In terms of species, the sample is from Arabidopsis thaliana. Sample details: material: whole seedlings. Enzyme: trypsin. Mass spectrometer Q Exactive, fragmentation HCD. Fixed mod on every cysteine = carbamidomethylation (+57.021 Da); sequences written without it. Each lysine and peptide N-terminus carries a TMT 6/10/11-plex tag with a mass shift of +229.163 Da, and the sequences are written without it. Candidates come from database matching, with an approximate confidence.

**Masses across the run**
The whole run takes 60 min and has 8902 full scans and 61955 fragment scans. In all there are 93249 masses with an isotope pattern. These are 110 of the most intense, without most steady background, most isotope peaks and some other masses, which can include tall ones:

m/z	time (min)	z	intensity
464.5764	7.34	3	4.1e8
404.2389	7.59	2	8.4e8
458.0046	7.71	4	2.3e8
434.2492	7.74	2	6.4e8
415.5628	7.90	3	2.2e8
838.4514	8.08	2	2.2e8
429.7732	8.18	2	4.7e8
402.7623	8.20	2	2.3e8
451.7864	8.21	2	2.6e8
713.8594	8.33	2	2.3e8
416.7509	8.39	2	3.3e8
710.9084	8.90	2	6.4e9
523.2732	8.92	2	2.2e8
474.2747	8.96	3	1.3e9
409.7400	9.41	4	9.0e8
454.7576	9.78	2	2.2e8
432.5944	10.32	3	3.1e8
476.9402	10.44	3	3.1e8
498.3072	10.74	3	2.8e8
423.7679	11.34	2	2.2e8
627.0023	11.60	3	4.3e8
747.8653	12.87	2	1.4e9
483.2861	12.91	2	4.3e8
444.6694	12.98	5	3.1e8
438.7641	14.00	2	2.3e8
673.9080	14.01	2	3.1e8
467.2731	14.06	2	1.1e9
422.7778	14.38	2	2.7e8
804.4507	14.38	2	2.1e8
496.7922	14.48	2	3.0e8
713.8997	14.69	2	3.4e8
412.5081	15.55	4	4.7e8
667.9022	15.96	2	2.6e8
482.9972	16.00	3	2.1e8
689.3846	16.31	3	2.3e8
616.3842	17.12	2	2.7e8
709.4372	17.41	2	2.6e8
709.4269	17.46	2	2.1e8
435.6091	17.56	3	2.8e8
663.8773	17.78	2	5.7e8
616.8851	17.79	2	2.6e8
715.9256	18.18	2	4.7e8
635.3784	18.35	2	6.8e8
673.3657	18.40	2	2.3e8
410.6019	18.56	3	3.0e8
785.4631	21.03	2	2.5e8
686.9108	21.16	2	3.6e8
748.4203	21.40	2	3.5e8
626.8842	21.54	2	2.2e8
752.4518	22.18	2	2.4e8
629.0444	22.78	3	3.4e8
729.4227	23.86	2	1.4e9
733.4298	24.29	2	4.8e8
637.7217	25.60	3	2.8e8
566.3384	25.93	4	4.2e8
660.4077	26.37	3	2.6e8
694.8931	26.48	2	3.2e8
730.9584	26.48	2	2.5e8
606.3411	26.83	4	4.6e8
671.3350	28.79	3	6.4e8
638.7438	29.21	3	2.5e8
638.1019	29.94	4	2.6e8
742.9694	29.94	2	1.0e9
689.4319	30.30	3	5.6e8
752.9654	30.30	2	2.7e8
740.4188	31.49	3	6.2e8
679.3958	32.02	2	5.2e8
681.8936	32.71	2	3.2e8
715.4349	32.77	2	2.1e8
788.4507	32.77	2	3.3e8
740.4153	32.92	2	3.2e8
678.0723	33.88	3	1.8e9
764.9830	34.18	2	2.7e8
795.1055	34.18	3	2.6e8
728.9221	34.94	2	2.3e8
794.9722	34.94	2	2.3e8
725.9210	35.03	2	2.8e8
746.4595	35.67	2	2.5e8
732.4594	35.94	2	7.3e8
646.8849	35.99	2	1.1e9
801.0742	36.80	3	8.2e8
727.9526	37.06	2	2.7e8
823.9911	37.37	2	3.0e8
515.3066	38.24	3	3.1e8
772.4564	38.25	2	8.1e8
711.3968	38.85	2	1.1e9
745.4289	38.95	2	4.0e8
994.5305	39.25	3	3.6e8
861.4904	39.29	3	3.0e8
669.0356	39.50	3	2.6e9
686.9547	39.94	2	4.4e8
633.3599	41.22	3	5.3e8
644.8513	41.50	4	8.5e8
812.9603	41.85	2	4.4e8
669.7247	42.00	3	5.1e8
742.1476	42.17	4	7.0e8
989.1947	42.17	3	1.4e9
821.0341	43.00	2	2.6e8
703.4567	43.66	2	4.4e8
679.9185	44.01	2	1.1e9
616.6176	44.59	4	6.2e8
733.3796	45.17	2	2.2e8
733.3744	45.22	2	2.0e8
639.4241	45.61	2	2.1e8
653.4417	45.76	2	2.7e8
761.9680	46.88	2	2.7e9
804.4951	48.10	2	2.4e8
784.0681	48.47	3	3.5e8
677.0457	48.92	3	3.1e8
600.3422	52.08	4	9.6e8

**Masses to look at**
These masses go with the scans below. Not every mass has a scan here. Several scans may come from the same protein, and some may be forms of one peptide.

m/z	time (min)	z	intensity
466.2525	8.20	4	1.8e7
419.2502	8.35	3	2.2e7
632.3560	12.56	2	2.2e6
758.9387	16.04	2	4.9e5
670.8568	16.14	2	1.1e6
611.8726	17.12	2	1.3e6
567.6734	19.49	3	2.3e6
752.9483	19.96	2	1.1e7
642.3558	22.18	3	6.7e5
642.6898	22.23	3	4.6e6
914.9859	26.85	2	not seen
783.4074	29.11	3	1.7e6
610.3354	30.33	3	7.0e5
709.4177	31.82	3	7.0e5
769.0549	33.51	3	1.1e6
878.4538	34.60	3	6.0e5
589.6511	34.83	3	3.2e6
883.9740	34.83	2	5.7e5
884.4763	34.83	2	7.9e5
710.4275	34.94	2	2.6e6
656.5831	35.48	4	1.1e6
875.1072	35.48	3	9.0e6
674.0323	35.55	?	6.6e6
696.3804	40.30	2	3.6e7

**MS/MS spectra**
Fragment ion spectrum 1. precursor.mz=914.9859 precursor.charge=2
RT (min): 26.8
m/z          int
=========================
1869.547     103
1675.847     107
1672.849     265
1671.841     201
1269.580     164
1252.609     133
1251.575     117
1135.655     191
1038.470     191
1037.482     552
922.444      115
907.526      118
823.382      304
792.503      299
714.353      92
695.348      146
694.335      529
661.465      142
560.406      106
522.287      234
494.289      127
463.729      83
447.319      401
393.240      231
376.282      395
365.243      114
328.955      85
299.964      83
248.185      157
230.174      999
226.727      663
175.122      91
Candidates, best first:
1) YEGDEVN[+0.9840]MTLAK: very high, 99%
Fragment annotation:
ion	m/z
y1	376.282
y2	447.319
y3	560.406
y4	661.465
y5	792.503
y6	907.526
y8	1135.655
b1	393.240
b2	522.287
b4	694.335
b5	823.382
b6	922.444
b7	1037.482
b9	1269.580
b9-H2O	1251.575
a1	365.243
a2	494.289
intact tag	230.174
b4 iso1	695.348
b7 iso1	1038.470

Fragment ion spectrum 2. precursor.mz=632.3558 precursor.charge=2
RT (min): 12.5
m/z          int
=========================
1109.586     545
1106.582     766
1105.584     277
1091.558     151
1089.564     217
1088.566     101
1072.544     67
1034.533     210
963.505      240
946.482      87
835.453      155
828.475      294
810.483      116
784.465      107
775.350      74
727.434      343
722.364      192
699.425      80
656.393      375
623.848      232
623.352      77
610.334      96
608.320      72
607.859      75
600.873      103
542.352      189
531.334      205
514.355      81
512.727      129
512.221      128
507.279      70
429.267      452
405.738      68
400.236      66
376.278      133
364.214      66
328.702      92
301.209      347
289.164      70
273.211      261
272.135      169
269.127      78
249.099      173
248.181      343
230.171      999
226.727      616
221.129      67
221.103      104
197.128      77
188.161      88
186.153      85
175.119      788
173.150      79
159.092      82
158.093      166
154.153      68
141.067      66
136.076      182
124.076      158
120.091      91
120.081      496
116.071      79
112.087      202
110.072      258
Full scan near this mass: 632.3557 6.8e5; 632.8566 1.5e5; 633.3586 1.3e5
Candidates, best first:
1) AQINATFNR: high, 90%
Fragment annotation:
ion	m/z
y1	175.119
y2	289.164
y5	608.320
y6	722.364
y7	835.453
y8	963.505
b1	301.209
b2	429.267
b3	542.352
b4	656.393
b5	727.434
b6	828.475
y1-NH3	158.093
y2-NH3	272.135
y8-NH3	946.482
a1	273.211
a3	514.355
precursor-H2O^2	623.352
precursor-NH3^2	623.848
Imm-R-NH3	112.087
Imm-F	120.081
intact tag	230.171

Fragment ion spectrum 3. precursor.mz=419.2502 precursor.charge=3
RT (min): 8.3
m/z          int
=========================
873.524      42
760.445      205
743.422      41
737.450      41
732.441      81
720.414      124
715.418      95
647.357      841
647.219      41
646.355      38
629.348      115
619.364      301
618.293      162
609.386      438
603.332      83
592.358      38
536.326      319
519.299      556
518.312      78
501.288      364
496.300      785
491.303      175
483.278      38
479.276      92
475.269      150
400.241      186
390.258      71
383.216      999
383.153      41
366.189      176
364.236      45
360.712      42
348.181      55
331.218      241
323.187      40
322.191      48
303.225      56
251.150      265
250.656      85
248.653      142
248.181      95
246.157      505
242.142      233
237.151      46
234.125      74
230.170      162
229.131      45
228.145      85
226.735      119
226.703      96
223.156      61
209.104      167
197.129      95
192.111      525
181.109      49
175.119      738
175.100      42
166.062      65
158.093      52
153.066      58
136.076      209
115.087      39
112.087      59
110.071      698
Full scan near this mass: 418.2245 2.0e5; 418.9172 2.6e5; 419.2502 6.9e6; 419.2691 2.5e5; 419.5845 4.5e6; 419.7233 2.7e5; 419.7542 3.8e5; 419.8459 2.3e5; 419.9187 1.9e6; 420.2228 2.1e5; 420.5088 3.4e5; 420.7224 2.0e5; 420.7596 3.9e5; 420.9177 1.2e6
Candidates, best first:
1) TSTQLLHAR: high, 90%
Fragment annotation:
ion	m/z
y1	175.119
y2	246.157
y3	383.216
y3^2	192.111
y4	496.300
y4^2	248.653
y5	609.386
y6	737.450
b1	331.218
b3	519.299
b4	647.357
b5	760.445
b6	873.524
y1-NH3	158.093
y2-H2O	228.145
y2-NH3	229.131
y3-NH3	366.189
y4-NH3	479.276
y5-NH3	592.358
y6-NH3	720.414
y6-NH3^2	360.712
b2-H2O	400.241
b3-H2O	501.288
b4-H2O	629.348
b5-NH3	743.422
a1	303.225
a2	390.258
a3	491.303
a4	619.364
a5	732.441
int HA-CO	181.109
int HA	209.104
int LH-CO	223.156
int LH	251.150
int LHA	322.191
int LLH	364.236
Imm-H	110.071
Imm-R-NH3	112.087
intact tag	230.170

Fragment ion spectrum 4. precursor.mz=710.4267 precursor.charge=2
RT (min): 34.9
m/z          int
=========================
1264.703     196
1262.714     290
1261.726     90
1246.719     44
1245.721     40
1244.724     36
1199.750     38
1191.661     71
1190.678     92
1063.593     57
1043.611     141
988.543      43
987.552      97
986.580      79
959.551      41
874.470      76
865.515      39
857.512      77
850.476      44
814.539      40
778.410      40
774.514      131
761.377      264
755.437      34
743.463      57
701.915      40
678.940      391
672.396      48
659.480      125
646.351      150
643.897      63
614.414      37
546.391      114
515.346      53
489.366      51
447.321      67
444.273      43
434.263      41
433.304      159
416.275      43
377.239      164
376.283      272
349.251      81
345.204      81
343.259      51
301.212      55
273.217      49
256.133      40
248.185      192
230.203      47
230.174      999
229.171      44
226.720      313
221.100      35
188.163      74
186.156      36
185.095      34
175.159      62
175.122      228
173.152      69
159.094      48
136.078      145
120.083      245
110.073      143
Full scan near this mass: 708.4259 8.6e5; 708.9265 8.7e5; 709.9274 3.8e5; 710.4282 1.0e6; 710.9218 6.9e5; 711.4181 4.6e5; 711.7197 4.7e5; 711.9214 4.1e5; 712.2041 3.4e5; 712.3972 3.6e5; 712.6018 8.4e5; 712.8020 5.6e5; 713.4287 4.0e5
Candidates, best first:
1) FGPDDLLGK: very high, 99%
Fragment annotation:
ion	m/z
y1	376.283
y2	433.304
y3	546.391
y4	659.480
y5	774.514
y7	986.580
y8	1043.611
b1	377.239
b2	434.263
b4	646.351
b5	761.377
b6	874.470
b7	987.552
y2-NH3	416.275
a1	349.251
a7	959.551
precursor-NH3^2	701.915
Imm-F	120.083
intact tag	230.174
b7 iso1	988.543

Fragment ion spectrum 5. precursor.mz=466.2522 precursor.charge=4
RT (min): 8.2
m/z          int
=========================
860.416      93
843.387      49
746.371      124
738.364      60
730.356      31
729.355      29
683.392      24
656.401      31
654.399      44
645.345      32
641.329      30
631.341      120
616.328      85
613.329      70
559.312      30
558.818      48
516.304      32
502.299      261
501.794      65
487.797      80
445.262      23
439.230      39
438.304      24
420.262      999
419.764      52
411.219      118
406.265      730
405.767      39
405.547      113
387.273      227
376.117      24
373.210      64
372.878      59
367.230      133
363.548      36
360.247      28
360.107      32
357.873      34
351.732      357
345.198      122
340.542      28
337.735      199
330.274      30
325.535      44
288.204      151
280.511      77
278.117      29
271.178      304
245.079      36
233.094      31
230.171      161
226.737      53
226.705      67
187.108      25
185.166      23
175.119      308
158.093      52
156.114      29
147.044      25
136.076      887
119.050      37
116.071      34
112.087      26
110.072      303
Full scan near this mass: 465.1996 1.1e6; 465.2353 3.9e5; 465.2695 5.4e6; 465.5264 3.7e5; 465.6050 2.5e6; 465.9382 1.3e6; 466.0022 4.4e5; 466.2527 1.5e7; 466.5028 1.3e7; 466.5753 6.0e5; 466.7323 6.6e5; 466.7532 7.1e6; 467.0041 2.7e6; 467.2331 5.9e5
Candidates, best first:
1) DKHYNDEDVIR: high, 90%
Fragment annotation:
ion	m/z
y1	175.119
y2	288.204
y3	387.273
y4	502.299
y5	631.341
y6	746.371
y7	860.416
b1	345.198
b2^2	351.732
b3^2	420.262
b3^3	280.511
b4^2	501.794
b5^2	558.818
b5^3	372.878
b6^2	616.328
b6^3	411.219
b8^2	738.364
y1-NH3	158.093
y2-NH3	271.178
y5-H2O	613.329
y7-NH3	843.387
int DE	245.079
int YN	278.117
int DED	360.107
Imm-H	110.072
Imm-R-NH3	112.087
Imm-Y	136.076
intact tag	230.171
b5^3 iso1	373.210
b5^2 iso1	559.312

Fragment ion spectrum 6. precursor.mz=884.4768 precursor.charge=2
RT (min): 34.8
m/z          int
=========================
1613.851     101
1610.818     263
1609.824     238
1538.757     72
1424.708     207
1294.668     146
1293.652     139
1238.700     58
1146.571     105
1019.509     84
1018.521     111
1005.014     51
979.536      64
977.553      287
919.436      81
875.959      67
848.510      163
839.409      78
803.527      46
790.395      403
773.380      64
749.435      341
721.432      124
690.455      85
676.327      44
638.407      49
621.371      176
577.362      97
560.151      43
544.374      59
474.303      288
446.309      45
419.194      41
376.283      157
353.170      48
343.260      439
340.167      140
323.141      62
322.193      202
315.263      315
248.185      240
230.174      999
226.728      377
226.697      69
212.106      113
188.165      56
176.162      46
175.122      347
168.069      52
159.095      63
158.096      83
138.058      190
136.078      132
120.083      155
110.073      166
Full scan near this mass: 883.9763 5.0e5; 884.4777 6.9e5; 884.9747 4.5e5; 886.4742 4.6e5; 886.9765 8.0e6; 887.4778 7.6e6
Candidates, best first:
1) LMFQVEPNQEFR with an M+1 precursor: very high, 99%
Fragment annotation:
ion	m/z
y1	175.122
y2	322.193
y6	790.395
y7	919.436
y8	1018.521
y9	1146.571
y10	1293.652
y11	1424.708
b1	343.260
b2	474.303
b3	621.371
b4	749.435
b5	848.510
b6	977.553
y1-NH3	158.096
y5-NH3	676.327
y6-NH3	773.380
a1	315.263
a2	446.309
a4	721.432
int PN	212.106
int PNQ	340.167
Imm-F	120.083
intact tag	230.174
y8 iso1	1019.509
y10 iso1	1294.668

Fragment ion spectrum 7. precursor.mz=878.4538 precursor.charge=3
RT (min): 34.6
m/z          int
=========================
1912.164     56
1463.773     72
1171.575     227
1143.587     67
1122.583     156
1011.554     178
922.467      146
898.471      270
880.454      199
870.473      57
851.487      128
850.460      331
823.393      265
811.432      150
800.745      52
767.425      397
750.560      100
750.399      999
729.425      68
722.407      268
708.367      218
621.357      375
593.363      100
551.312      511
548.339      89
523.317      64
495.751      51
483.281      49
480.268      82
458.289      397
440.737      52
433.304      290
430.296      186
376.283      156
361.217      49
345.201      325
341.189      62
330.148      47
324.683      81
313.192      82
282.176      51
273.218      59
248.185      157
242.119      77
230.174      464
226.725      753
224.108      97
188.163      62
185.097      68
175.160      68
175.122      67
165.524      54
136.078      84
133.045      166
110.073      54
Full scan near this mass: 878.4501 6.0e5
Candidates, best first:
1) SYAPYSLCPSGVSLVDCDGK: very high, 99%
Fragment annotation:
ion	m/z
y1	376.283
y2	433.304
y3	548.339
y4	708.367
y5	823.393
y6	922.467
y8	1122.583
b2	480.268
b3	551.312
b5	811.432
b6	898.471
b7	1011.554
b8	1171.575
b6-H2O	880.454
a3	523.317
a6	870.473
a8	1143.587
int PSG-H2O	224.108
int PSG	242.119
int PSGV	341.189
Imm-C(cam)	133.045
Imm-Y	136.078
intact tag	230.174

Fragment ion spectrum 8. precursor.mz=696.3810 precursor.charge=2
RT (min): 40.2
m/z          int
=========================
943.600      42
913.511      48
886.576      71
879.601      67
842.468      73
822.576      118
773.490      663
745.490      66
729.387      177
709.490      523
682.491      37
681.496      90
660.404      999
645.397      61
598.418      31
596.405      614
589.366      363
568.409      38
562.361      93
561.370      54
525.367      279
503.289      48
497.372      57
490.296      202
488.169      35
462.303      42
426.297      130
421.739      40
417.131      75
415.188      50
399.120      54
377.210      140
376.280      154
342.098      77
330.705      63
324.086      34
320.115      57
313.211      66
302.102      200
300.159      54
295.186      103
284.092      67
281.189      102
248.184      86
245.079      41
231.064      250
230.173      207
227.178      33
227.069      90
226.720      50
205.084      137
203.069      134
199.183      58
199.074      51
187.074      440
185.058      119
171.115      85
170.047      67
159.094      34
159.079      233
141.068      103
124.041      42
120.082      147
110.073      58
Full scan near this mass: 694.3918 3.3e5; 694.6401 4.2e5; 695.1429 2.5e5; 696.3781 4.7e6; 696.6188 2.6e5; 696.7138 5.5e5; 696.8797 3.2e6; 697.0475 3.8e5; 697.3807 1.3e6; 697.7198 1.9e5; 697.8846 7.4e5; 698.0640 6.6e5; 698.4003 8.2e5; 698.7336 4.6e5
Candidates, best first:
1) M[+15.9949]LVALLGEDDA: very high, 99%
Fragment annotation:
ion	m/z
y2	205.084
y3	320.115
b1	377.210
b2	490.296
b3	589.366
b4	660.404
b5	773.490
b6	886.576
b7	943.600
y2-H2O	187.074
y3-H2O	302.102
y5-H2O	488.169
b2-CH4SO	426.297
b3-CH4SO	525.367
b4-CH4SO	596.405
b5-CH4SO	709.490
b6-CH4SO	822.576
b7-CH4SO	879.601
a2	462.303
a3	561.370
a5	745.490
int LGE	300.159
int LGED	415.188
int GEDD	417.131
intact tag	230.173

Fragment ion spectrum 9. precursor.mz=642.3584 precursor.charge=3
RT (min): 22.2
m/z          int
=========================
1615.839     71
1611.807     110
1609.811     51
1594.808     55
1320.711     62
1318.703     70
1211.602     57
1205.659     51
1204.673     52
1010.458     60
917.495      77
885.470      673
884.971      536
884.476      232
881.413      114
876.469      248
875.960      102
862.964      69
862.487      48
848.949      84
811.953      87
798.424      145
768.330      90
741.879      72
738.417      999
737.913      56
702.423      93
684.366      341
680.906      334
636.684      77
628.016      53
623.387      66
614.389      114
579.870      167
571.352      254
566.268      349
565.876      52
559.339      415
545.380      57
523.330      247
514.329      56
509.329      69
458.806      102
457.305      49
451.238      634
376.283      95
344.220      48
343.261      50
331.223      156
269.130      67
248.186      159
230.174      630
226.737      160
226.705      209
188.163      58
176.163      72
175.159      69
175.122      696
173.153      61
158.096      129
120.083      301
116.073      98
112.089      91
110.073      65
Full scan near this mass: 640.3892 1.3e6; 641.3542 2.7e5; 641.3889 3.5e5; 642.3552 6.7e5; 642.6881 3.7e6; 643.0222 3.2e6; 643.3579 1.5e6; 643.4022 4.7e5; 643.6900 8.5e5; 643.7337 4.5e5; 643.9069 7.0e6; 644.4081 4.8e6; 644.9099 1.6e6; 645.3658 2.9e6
Candidates, best first:
1) TLDKELSNDFER: very high, 99%
Fragment annotation:
ion	m/z
y1	175.122
y3	451.238
y4	566.268
b1	331.223
b3	559.339
b4^2	458.806
b5^2	523.330
b6^2	579.870
b7^2	623.387
y1-NH3	158.096
b6-NH3^2	571.352
precursor-NH3^3	636.684
Imm-R-NH3	112.089
Imm-F	120.083
intact tag	230.174

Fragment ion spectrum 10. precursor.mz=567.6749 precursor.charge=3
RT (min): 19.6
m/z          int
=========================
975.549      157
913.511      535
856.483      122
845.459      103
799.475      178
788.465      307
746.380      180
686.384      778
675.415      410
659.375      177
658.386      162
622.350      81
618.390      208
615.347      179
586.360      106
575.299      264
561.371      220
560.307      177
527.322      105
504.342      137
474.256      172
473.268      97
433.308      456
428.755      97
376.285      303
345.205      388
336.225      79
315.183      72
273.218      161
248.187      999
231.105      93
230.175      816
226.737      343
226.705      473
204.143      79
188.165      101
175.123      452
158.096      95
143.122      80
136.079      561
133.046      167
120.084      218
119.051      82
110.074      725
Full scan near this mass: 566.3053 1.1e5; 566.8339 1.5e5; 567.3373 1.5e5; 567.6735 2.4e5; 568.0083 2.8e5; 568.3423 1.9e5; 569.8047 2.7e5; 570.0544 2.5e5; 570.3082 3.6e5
Candidates, best first:
1) GVDGGAIGGIGGGAGK: very high, 99%
Fragment annotation:
ion	m/z
y1	376.285
y2	433.308
y3	504.342
y4	561.371
y5	618.390
y6	675.415
y14^2	658.386
b5	615.347
b6	686.384
b7	799.475
b8	856.483
b9	913.511
intact tag	230.175

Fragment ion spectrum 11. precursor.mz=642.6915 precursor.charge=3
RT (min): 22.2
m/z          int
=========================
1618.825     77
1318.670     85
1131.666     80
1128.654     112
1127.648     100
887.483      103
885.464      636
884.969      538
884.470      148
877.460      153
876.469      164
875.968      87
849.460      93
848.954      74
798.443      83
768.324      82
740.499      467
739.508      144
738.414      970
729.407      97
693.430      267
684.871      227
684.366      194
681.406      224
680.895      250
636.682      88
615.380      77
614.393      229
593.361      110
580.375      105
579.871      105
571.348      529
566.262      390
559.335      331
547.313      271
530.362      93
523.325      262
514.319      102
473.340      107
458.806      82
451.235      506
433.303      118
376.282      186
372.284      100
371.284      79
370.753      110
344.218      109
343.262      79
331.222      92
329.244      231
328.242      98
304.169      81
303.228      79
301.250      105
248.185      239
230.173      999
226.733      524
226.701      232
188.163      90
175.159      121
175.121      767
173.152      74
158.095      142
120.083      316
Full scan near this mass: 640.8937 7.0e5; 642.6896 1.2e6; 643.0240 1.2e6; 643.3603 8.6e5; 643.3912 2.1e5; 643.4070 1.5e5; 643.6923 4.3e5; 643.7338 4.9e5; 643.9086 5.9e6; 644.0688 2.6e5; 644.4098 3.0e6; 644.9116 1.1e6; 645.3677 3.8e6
Against scan 9, the neutral mass is about 1.00 Da heavier. Recurring here: that scan's b1, b3, b4^2, b5^2, b6^2, y1, y3 and y4.
Candidates, best first:
1) TLDKELSN[+0.9840]DFER: very high, 99%
Fragment annotation:
ion	m/z
y1	175.121
y2	304.169
y3	451.235
y4	566.262
y6	768.324
y9^2	684.366
b1	331.222
b3	559.335
b4^2	458.806
b5^2	523.325
b6^2	579.871
b8^2	680.895
b9^2	738.414
b11^2	876.469
y1-NH3	158.095
b5-H2O^2	514.319
b6-NH3^2	571.348
b9-H2O^2	729.407
a1	303.228
precursor-H2O^3	636.682
Imm-F	120.083
intact tag	230.173
b6^2 iso1	580.375
b8^2 iso1	681.406
y9^2 iso1	684.871

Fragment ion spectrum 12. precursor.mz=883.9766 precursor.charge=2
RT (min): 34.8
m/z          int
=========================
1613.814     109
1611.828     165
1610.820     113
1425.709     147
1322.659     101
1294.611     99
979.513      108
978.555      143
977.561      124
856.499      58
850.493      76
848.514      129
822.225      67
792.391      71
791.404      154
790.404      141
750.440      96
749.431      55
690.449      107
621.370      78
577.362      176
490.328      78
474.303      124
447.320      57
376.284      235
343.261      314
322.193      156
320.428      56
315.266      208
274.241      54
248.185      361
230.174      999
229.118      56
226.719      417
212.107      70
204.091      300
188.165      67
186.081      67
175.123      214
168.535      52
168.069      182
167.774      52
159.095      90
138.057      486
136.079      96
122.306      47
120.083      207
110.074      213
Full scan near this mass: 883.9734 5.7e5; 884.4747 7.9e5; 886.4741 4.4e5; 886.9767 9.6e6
Candidates, best first:
1) LMFQVEPNQEFR: very high, 99%
Fragment annotation:
ion	m/z
y1	175.123
y2	322.193
y6	790.404
b1	343.261
b2	474.303
b3	621.370
b4	749.431
b5	848.514
b6	977.561
a1	315.266
Imm-F	120.083
intact tag	230.174
b6 iso1	978.555

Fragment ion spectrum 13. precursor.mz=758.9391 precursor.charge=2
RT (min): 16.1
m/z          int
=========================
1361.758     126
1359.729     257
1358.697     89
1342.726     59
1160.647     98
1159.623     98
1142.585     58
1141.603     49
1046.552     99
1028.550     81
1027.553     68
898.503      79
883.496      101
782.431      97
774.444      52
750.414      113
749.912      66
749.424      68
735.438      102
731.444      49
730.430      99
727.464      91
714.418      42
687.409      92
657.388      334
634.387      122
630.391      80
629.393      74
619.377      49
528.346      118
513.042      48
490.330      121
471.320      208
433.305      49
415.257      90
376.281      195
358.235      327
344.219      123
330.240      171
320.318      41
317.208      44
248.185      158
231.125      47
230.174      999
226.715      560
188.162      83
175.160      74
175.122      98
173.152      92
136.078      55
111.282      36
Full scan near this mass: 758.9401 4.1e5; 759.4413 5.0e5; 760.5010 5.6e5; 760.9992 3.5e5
Candidates, best first:
1) QLYTYENK: very high, 99%
Fragment annotation:
ion	m/z
y1	376.281
y2	490.330
y3	619.377
y4	782.431
y5	883.496
y6	1046.552
y7	1159.623
b1	358.235
b2	471.320
b3	634.387
b4	735.438
b5	898.503
b6	1027.553
b7	1141.603
y6-H2O	1028.550
y7-NH3	1142.585
a1	330.240
precursor-H2O^2	749.912
precursor-NH3^2	750.414
Imm-Y	136.078
intact tag	230.174

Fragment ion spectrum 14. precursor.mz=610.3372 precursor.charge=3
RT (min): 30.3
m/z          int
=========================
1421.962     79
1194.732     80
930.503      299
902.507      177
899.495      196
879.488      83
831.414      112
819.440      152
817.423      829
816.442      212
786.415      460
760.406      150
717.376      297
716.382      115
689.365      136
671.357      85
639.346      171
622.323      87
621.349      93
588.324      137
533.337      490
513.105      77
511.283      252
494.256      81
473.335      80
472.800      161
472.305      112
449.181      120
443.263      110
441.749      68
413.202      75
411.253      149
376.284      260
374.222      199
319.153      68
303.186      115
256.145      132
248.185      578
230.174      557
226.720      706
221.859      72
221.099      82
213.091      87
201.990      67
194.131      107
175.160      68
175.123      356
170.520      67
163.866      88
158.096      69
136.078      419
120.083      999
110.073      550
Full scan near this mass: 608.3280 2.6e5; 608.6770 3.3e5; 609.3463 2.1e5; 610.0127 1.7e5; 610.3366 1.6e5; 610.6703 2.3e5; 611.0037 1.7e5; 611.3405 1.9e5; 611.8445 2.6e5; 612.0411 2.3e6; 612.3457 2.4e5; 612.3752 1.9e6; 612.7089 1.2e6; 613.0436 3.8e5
Candidates, best first:
1) WN[+0.9840]GTAGLIFQHAGAR: high, 95%
Fragment annotation:
ion	m/z
y1	175.123
y3	303.186
y4	374.222
y5	511.283
y5^2	256.145
y6	639.346
y7	786.415
y8	899.495
y12^2	621.349
b4	689.365
b5	760.406
b6	817.423
b7	930.503
y1-NH3	158.096
y5-NH3	494.256
y6-NH3	622.323
y8-NH3^2	441.749
b4-H2O	671.357
b14-NH3^2	819.440
a7	902.507
int FQH	413.202
Imm-H	110.073
Imm-F	120.083
intact tag	230.174

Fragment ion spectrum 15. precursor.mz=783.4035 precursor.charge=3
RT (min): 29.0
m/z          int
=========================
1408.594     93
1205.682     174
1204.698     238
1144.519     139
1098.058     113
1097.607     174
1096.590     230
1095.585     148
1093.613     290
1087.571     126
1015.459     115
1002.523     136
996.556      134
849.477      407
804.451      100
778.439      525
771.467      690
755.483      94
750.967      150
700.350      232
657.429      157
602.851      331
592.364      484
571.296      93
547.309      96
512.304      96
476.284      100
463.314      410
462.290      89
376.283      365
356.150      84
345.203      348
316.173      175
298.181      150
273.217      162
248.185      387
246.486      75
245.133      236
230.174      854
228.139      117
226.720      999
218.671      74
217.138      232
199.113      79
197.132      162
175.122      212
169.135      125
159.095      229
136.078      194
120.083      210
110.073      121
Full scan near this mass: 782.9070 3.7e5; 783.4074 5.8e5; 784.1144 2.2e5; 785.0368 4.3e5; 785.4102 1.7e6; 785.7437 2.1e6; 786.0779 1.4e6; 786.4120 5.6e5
Candidates, best first:
1) DPEEWEEPMAFKPER: high, 85%
2) none of these: very low, 15%
Fragment annotation:
ion	m/z
y1	175.122
y8	1204.698
y8^2	602.851
y14^2	1002.523
b1	345.203
b3	571.296
b4	700.350
b6	1015.459
b7	1144.519
int PEE	356.150
Imm-F	120.083
Imm-W	159.095
intact tag	230.174
y8 iso1	1205.682

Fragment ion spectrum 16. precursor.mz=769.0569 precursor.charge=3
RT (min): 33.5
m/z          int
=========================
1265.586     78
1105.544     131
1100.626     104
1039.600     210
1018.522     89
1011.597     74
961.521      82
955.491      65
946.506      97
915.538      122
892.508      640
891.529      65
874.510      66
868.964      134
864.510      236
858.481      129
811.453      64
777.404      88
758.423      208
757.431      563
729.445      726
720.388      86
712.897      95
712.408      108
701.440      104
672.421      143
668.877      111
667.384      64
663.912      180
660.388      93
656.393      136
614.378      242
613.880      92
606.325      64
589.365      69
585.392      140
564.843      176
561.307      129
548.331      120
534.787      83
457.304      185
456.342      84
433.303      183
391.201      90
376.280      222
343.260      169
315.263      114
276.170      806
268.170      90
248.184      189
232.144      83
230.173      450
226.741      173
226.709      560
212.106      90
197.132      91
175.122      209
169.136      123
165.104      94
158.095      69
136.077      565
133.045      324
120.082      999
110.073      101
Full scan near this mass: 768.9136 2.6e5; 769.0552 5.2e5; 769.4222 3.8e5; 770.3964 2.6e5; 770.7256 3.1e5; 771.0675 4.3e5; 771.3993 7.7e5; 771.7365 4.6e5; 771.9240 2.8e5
Candidates, best first:
1) IIESGYFCSCTPVAVDTR with an M+1 precursor: very high, 99%
Fragment annotation:
ion	m/z
y1	175.122
y2	276.170
y3	391.201
y5	561.307
y6	660.388
y7	757.431
y8	858.481
y9	1018.522
y10	1105.544
y11	1265.586
b1	343.260
b2	456.342
b3	585.392
b4	672.421
b5	729.445
b6	892.508
b7	1039.600
y1-NH3	158.095
b6-H2O	874.510
a1	315.263
a5	701.440
a6	864.510
a7	1011.597
int PV-CO	169.136
int PV	197.132
int PVA	268.170
Imm-F	120.082
Imm-C(cam)	133.045
Imm-Y	136.077
intact tag	230.173
y7 iso1	758.423

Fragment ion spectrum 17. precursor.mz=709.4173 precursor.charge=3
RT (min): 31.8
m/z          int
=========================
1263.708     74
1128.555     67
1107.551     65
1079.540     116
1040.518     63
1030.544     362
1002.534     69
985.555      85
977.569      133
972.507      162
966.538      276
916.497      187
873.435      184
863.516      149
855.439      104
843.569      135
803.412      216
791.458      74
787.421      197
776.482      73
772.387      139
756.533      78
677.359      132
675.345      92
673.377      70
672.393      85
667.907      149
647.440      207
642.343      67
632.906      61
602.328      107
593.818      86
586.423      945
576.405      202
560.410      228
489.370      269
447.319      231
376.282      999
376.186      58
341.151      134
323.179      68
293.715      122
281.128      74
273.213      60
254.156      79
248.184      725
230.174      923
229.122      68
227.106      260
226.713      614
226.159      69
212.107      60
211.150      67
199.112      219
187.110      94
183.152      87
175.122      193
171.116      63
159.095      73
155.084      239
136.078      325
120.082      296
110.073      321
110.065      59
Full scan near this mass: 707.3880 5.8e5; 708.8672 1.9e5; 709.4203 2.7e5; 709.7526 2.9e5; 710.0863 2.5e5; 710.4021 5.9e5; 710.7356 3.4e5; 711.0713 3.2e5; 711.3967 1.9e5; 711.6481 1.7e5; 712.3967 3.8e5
Candidates, best first:
1) PGM[+15.9949]GSAGLNPGVSGLPLK: high, 95%
Fragment annotation:
ion	m/z
y1	376.282
y2	489.370
y3	586.423
y3^2	293.715
y5	756.533
y6	843.569
b5	675.345
b7	803.412
b8	916.497
b9	1030.544
b9-CH4SO	966.538
a9	1002.534
int PGV	254.156
intact tag	230.174

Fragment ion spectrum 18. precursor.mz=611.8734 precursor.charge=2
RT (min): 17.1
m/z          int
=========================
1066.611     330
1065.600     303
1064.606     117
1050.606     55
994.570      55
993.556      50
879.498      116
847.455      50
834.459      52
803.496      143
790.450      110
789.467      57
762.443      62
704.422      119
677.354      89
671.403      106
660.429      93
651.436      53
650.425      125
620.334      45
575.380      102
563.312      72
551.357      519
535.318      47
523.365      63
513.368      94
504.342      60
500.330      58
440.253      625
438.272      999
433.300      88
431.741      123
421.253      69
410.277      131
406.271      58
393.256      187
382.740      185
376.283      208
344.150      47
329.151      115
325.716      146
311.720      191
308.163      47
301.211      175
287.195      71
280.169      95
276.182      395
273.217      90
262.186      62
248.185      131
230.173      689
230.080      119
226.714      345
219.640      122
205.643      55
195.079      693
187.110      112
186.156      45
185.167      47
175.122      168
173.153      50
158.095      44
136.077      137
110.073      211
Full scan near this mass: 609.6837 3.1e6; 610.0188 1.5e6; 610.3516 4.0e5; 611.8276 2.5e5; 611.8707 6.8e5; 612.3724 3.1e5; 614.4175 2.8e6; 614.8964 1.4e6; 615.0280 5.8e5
Candidates, best first:
1) GFEGGIGK: high, 90%
Fragment annotation:
ion	m/z
y1	376.283
y2	433.300
y5	660.429
y6	789.467
b1	287.195
b3	563.312
b4	620.334
b5	677.354
b6	790.450
b7	847.455
a2	406.271
a3	535.318
a6	762.443
intact tag	230.173

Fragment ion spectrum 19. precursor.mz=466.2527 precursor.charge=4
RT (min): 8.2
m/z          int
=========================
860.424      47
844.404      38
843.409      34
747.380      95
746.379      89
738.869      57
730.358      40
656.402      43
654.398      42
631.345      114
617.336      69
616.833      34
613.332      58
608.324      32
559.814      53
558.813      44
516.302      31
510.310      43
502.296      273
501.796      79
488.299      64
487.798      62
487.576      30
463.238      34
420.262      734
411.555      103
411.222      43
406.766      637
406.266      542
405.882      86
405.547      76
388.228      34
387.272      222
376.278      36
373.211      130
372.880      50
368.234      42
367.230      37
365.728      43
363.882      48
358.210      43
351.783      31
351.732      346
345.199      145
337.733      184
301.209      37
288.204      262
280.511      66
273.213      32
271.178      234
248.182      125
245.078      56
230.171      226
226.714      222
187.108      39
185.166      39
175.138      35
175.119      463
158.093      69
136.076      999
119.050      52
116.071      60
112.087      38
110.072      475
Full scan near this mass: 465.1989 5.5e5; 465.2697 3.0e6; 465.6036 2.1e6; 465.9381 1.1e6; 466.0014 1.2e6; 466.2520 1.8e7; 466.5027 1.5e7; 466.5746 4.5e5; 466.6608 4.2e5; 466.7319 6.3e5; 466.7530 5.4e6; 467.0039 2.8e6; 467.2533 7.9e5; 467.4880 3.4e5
The same precursor as scan 5 and at about the same time. The peaks in common include scan 5's b5^2, b5^3, b6^3, y1, y2, y3, y4 and y5.
Candidates, best first:
1) DKHYNDEDVIR: very high, 99%
Fragment annotation:
ion	m/z
y1	175.119
y2	288.204
y3	387.272
y4	502.296
y5	631.345
b1	345.199
b2^2	351.732
b3^2	420.262
b3^3	280.511
b4^2	501.796
b5^2	558.813
b5^3	372.880
b6^3	411.222
y1-NH3	158.093
y2-NH3	271.178
y5-H2O	613.332
int DE	245.078
Imm-H	110.072
Imm-R-NH3	112.087
Imm-Y	136.076
intact tag	230.171

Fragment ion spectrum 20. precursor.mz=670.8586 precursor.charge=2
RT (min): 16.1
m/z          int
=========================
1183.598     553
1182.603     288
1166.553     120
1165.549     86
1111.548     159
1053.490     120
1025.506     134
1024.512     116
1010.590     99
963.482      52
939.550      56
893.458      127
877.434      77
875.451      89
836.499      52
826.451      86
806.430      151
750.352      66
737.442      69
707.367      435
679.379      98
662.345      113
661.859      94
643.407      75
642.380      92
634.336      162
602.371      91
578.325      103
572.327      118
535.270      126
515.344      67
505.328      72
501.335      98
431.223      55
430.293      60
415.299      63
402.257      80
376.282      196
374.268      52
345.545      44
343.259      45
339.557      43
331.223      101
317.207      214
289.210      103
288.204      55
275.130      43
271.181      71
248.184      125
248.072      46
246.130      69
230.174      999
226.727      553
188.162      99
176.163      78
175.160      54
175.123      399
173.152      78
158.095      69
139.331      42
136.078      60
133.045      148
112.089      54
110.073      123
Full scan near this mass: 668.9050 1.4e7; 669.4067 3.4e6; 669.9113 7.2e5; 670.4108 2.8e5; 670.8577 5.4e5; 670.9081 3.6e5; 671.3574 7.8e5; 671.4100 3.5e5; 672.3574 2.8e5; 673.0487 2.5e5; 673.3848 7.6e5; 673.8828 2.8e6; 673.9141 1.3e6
Candidates, best first:
1) SFNEVSCIR: very high, 99%
Fragment annotation:
ion	m/z
y1	175.123
y2	288.204
y4	535.270
y5	634.336
y7	877.434
y8	1024.512
b1	317.207
b3	578.325
b4	707.367
b5	806.430
b6	893.458
b7	1053.490
b8	1166.553
y1-NH3	158.095
y2-NH3	271.181
y3-NH3	431.223
b6-H2O	875.451
a1	289.210
a7	1025.506
precursor-H2O^2	661.859
precursor-NH3^2	662.345
Imm-R-NH3	112.089
Imm-C(cam)	133.045
intact tag	230.174

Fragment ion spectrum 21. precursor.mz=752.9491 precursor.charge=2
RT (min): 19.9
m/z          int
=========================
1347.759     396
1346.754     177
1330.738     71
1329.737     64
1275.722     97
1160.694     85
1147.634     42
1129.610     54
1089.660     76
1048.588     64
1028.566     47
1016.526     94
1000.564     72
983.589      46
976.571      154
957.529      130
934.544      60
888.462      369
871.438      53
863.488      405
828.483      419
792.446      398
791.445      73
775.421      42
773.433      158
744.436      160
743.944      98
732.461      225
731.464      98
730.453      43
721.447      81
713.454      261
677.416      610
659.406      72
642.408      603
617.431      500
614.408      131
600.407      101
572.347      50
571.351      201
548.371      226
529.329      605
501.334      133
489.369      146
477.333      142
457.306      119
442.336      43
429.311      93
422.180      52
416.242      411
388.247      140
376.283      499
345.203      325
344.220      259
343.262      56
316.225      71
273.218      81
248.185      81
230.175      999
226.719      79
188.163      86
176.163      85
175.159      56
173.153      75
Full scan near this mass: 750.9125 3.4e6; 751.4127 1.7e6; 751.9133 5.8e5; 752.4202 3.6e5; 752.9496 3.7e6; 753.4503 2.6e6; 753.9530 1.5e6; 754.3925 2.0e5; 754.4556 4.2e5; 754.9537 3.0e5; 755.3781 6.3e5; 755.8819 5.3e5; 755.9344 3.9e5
Candidates, best first:
1) DALLAN[+0.9840]EATK: very high, 99%
Fragment annotation:
ion	m/z
y1	376.283
y2	477.333
y3	548.371
y4	677.416
y5	792.446
y6	863.488
y7	976.571
y8	1089.660
y9	1160.694
b1	345.203
b2	416.242
b3	529.329
b5	713.454
b6	828.483
b7	957.529
b8	1028.566
b9	1129.610
y4-H2O	659.406
y5-NH3	775.421
a2	388.247
a3	501.334
a8	1000.564
precursor-H2O^2	743.944
precursor-NH3^2	744.436
intact tag	230.175

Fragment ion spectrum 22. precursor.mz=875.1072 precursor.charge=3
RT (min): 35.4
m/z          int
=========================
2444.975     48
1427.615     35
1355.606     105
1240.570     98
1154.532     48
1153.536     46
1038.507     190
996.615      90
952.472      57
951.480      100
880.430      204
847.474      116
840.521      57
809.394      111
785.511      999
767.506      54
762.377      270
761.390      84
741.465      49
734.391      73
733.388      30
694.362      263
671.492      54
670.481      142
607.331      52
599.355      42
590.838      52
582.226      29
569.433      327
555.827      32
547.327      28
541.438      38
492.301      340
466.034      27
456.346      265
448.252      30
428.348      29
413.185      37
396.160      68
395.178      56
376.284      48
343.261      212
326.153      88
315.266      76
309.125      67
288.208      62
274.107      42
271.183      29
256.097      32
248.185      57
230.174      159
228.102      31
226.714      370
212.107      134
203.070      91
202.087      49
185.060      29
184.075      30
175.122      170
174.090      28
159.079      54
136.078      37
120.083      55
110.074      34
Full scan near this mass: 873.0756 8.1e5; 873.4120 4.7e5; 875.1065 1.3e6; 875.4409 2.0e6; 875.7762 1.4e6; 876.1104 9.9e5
Candidates, best first:
1) ILITDPNNSADSDSAADSDGFLR: very high, 99%
Fragment annotation:
ion	m/z
y1	175.122
y2	288.208
y4	492.301
y5	607.331
y6	694.362
y7	809.394
y8	880.430
y9	951.480
y10	1038.507
y11	1153.536
y12	1240.570
y13	1355.606
b1	343.261
b2	456.346
b3	569.433
b4	670.481
b5	785.511
b7	996.615
y2-NH3	271.183
b5-H2O	767.506
a1	315.266
a2	428.348
a3	541.438
int SA	159.079
int NS-CO	174.090
int NS-H2O	184.075
int DS-H2O	185.060
int NS	202.087
int DS	203.070
int PN	212.107
int SAD-H2O	256.097
int SAD	274.107
int PNN	326.153
int PNNS	413.185
Imm-F	120.083
intact tag	230.174
b4 iso1	671.492
y9 iso1	952.472
y11 iso1	1154.532

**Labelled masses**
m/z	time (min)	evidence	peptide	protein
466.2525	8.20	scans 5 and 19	DKHYNDEDVIR	ANN1
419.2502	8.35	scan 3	TSTQLLHAR	ANN1
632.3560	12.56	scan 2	AQINATFNR	ANN1
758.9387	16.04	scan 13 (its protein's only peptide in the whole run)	QLYTYENK	hypothetical protein (A0A7G2E8E7) (rests on one peptide)
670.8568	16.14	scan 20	SFNEVSCIR	LUH
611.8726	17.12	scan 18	GFEGGIGK	Uncharacterized protein At3g63180 (Q0WND7)
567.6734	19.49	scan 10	GVDGGAIGGIGGGAGK	Uncharacterized protein At3g63180 (Q0WND7)
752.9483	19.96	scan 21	DALLAN[+0.9840]EATK	ANN1
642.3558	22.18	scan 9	TLDKELSNDFER	ANN1
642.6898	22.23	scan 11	TLDKELSN[+0.9840]DFER	ANN1
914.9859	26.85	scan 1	YEGDEVN[+0.9840]MTLAK	ANN1
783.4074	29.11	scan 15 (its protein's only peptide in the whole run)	DPEEWEEPMAFKPER	CYP89A2 (A0A178WNH8) (rests on one peptide)
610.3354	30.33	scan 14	WN[+0.9840]GTAGLIFQHAGAR	OEP80
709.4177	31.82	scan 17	PGM[+15.9949]GSAGLNPGVSGLPLK	LUH
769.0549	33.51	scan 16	IIESGYFCSCTPVAVDTR with an M+1 precursor	OEP80
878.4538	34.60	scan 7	SYAPYSLCPSGVSLVDCDGK	CDA1
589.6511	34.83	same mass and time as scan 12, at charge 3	LMFQVEPNQEFR	OEP80
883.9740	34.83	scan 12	LMFQVEPNQEFR	OEP80
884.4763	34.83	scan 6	LMFQVEPNQEFR with an M+1 precursor	OEP80
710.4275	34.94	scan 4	FGPDDLLGK	CDA1
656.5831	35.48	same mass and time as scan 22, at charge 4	ILITDPNNSADSDSAADSDGFLR	CDA1
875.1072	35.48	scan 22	ILITDPNNSADSDSAADSDGFLR	CDA1
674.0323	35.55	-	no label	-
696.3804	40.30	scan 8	M[+15.9949]LVALLGEDDA	ANN1

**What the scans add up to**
- Scans 1, 2, 3, 5, 8, 9, 11, 19 and 21: 7 peptides of Annexin D1 (ANN1, Q9SYT0). These scans cover residues 64-75, 88-97, 114-122, 158-169, 181-191, 199-207 and 307-317 of its 317 residues.
- Scans 4, 7 and 22: 3 peptides of Cytidine deaminase 1 (CDA1, O65896). These scans cover residues 122-144, 153-161 and 204-223 of its 301 residues.
- Scans 6, 12, 14 and 16: 3 peptides of Outer envelope protein 80, chloroplastic (OEP80, Q9C5J8). These scans cover residues 211-228, 233-244 and 511-525 of its 732 residues.
- Scans 10 and 18: 2 peptides of Uncharacterized protein At3g63180 (At3g63180, Q0WND7). These scans cover residues 750-757 and 774-789 of its 800 residues.
- Scans 17 and 20: 2 peptides of Transcriptional corepressor LEUNIG_HOMOLOG (LUH, O48847). These scans cover residues 232-249 and 499-507 of its 787 residues.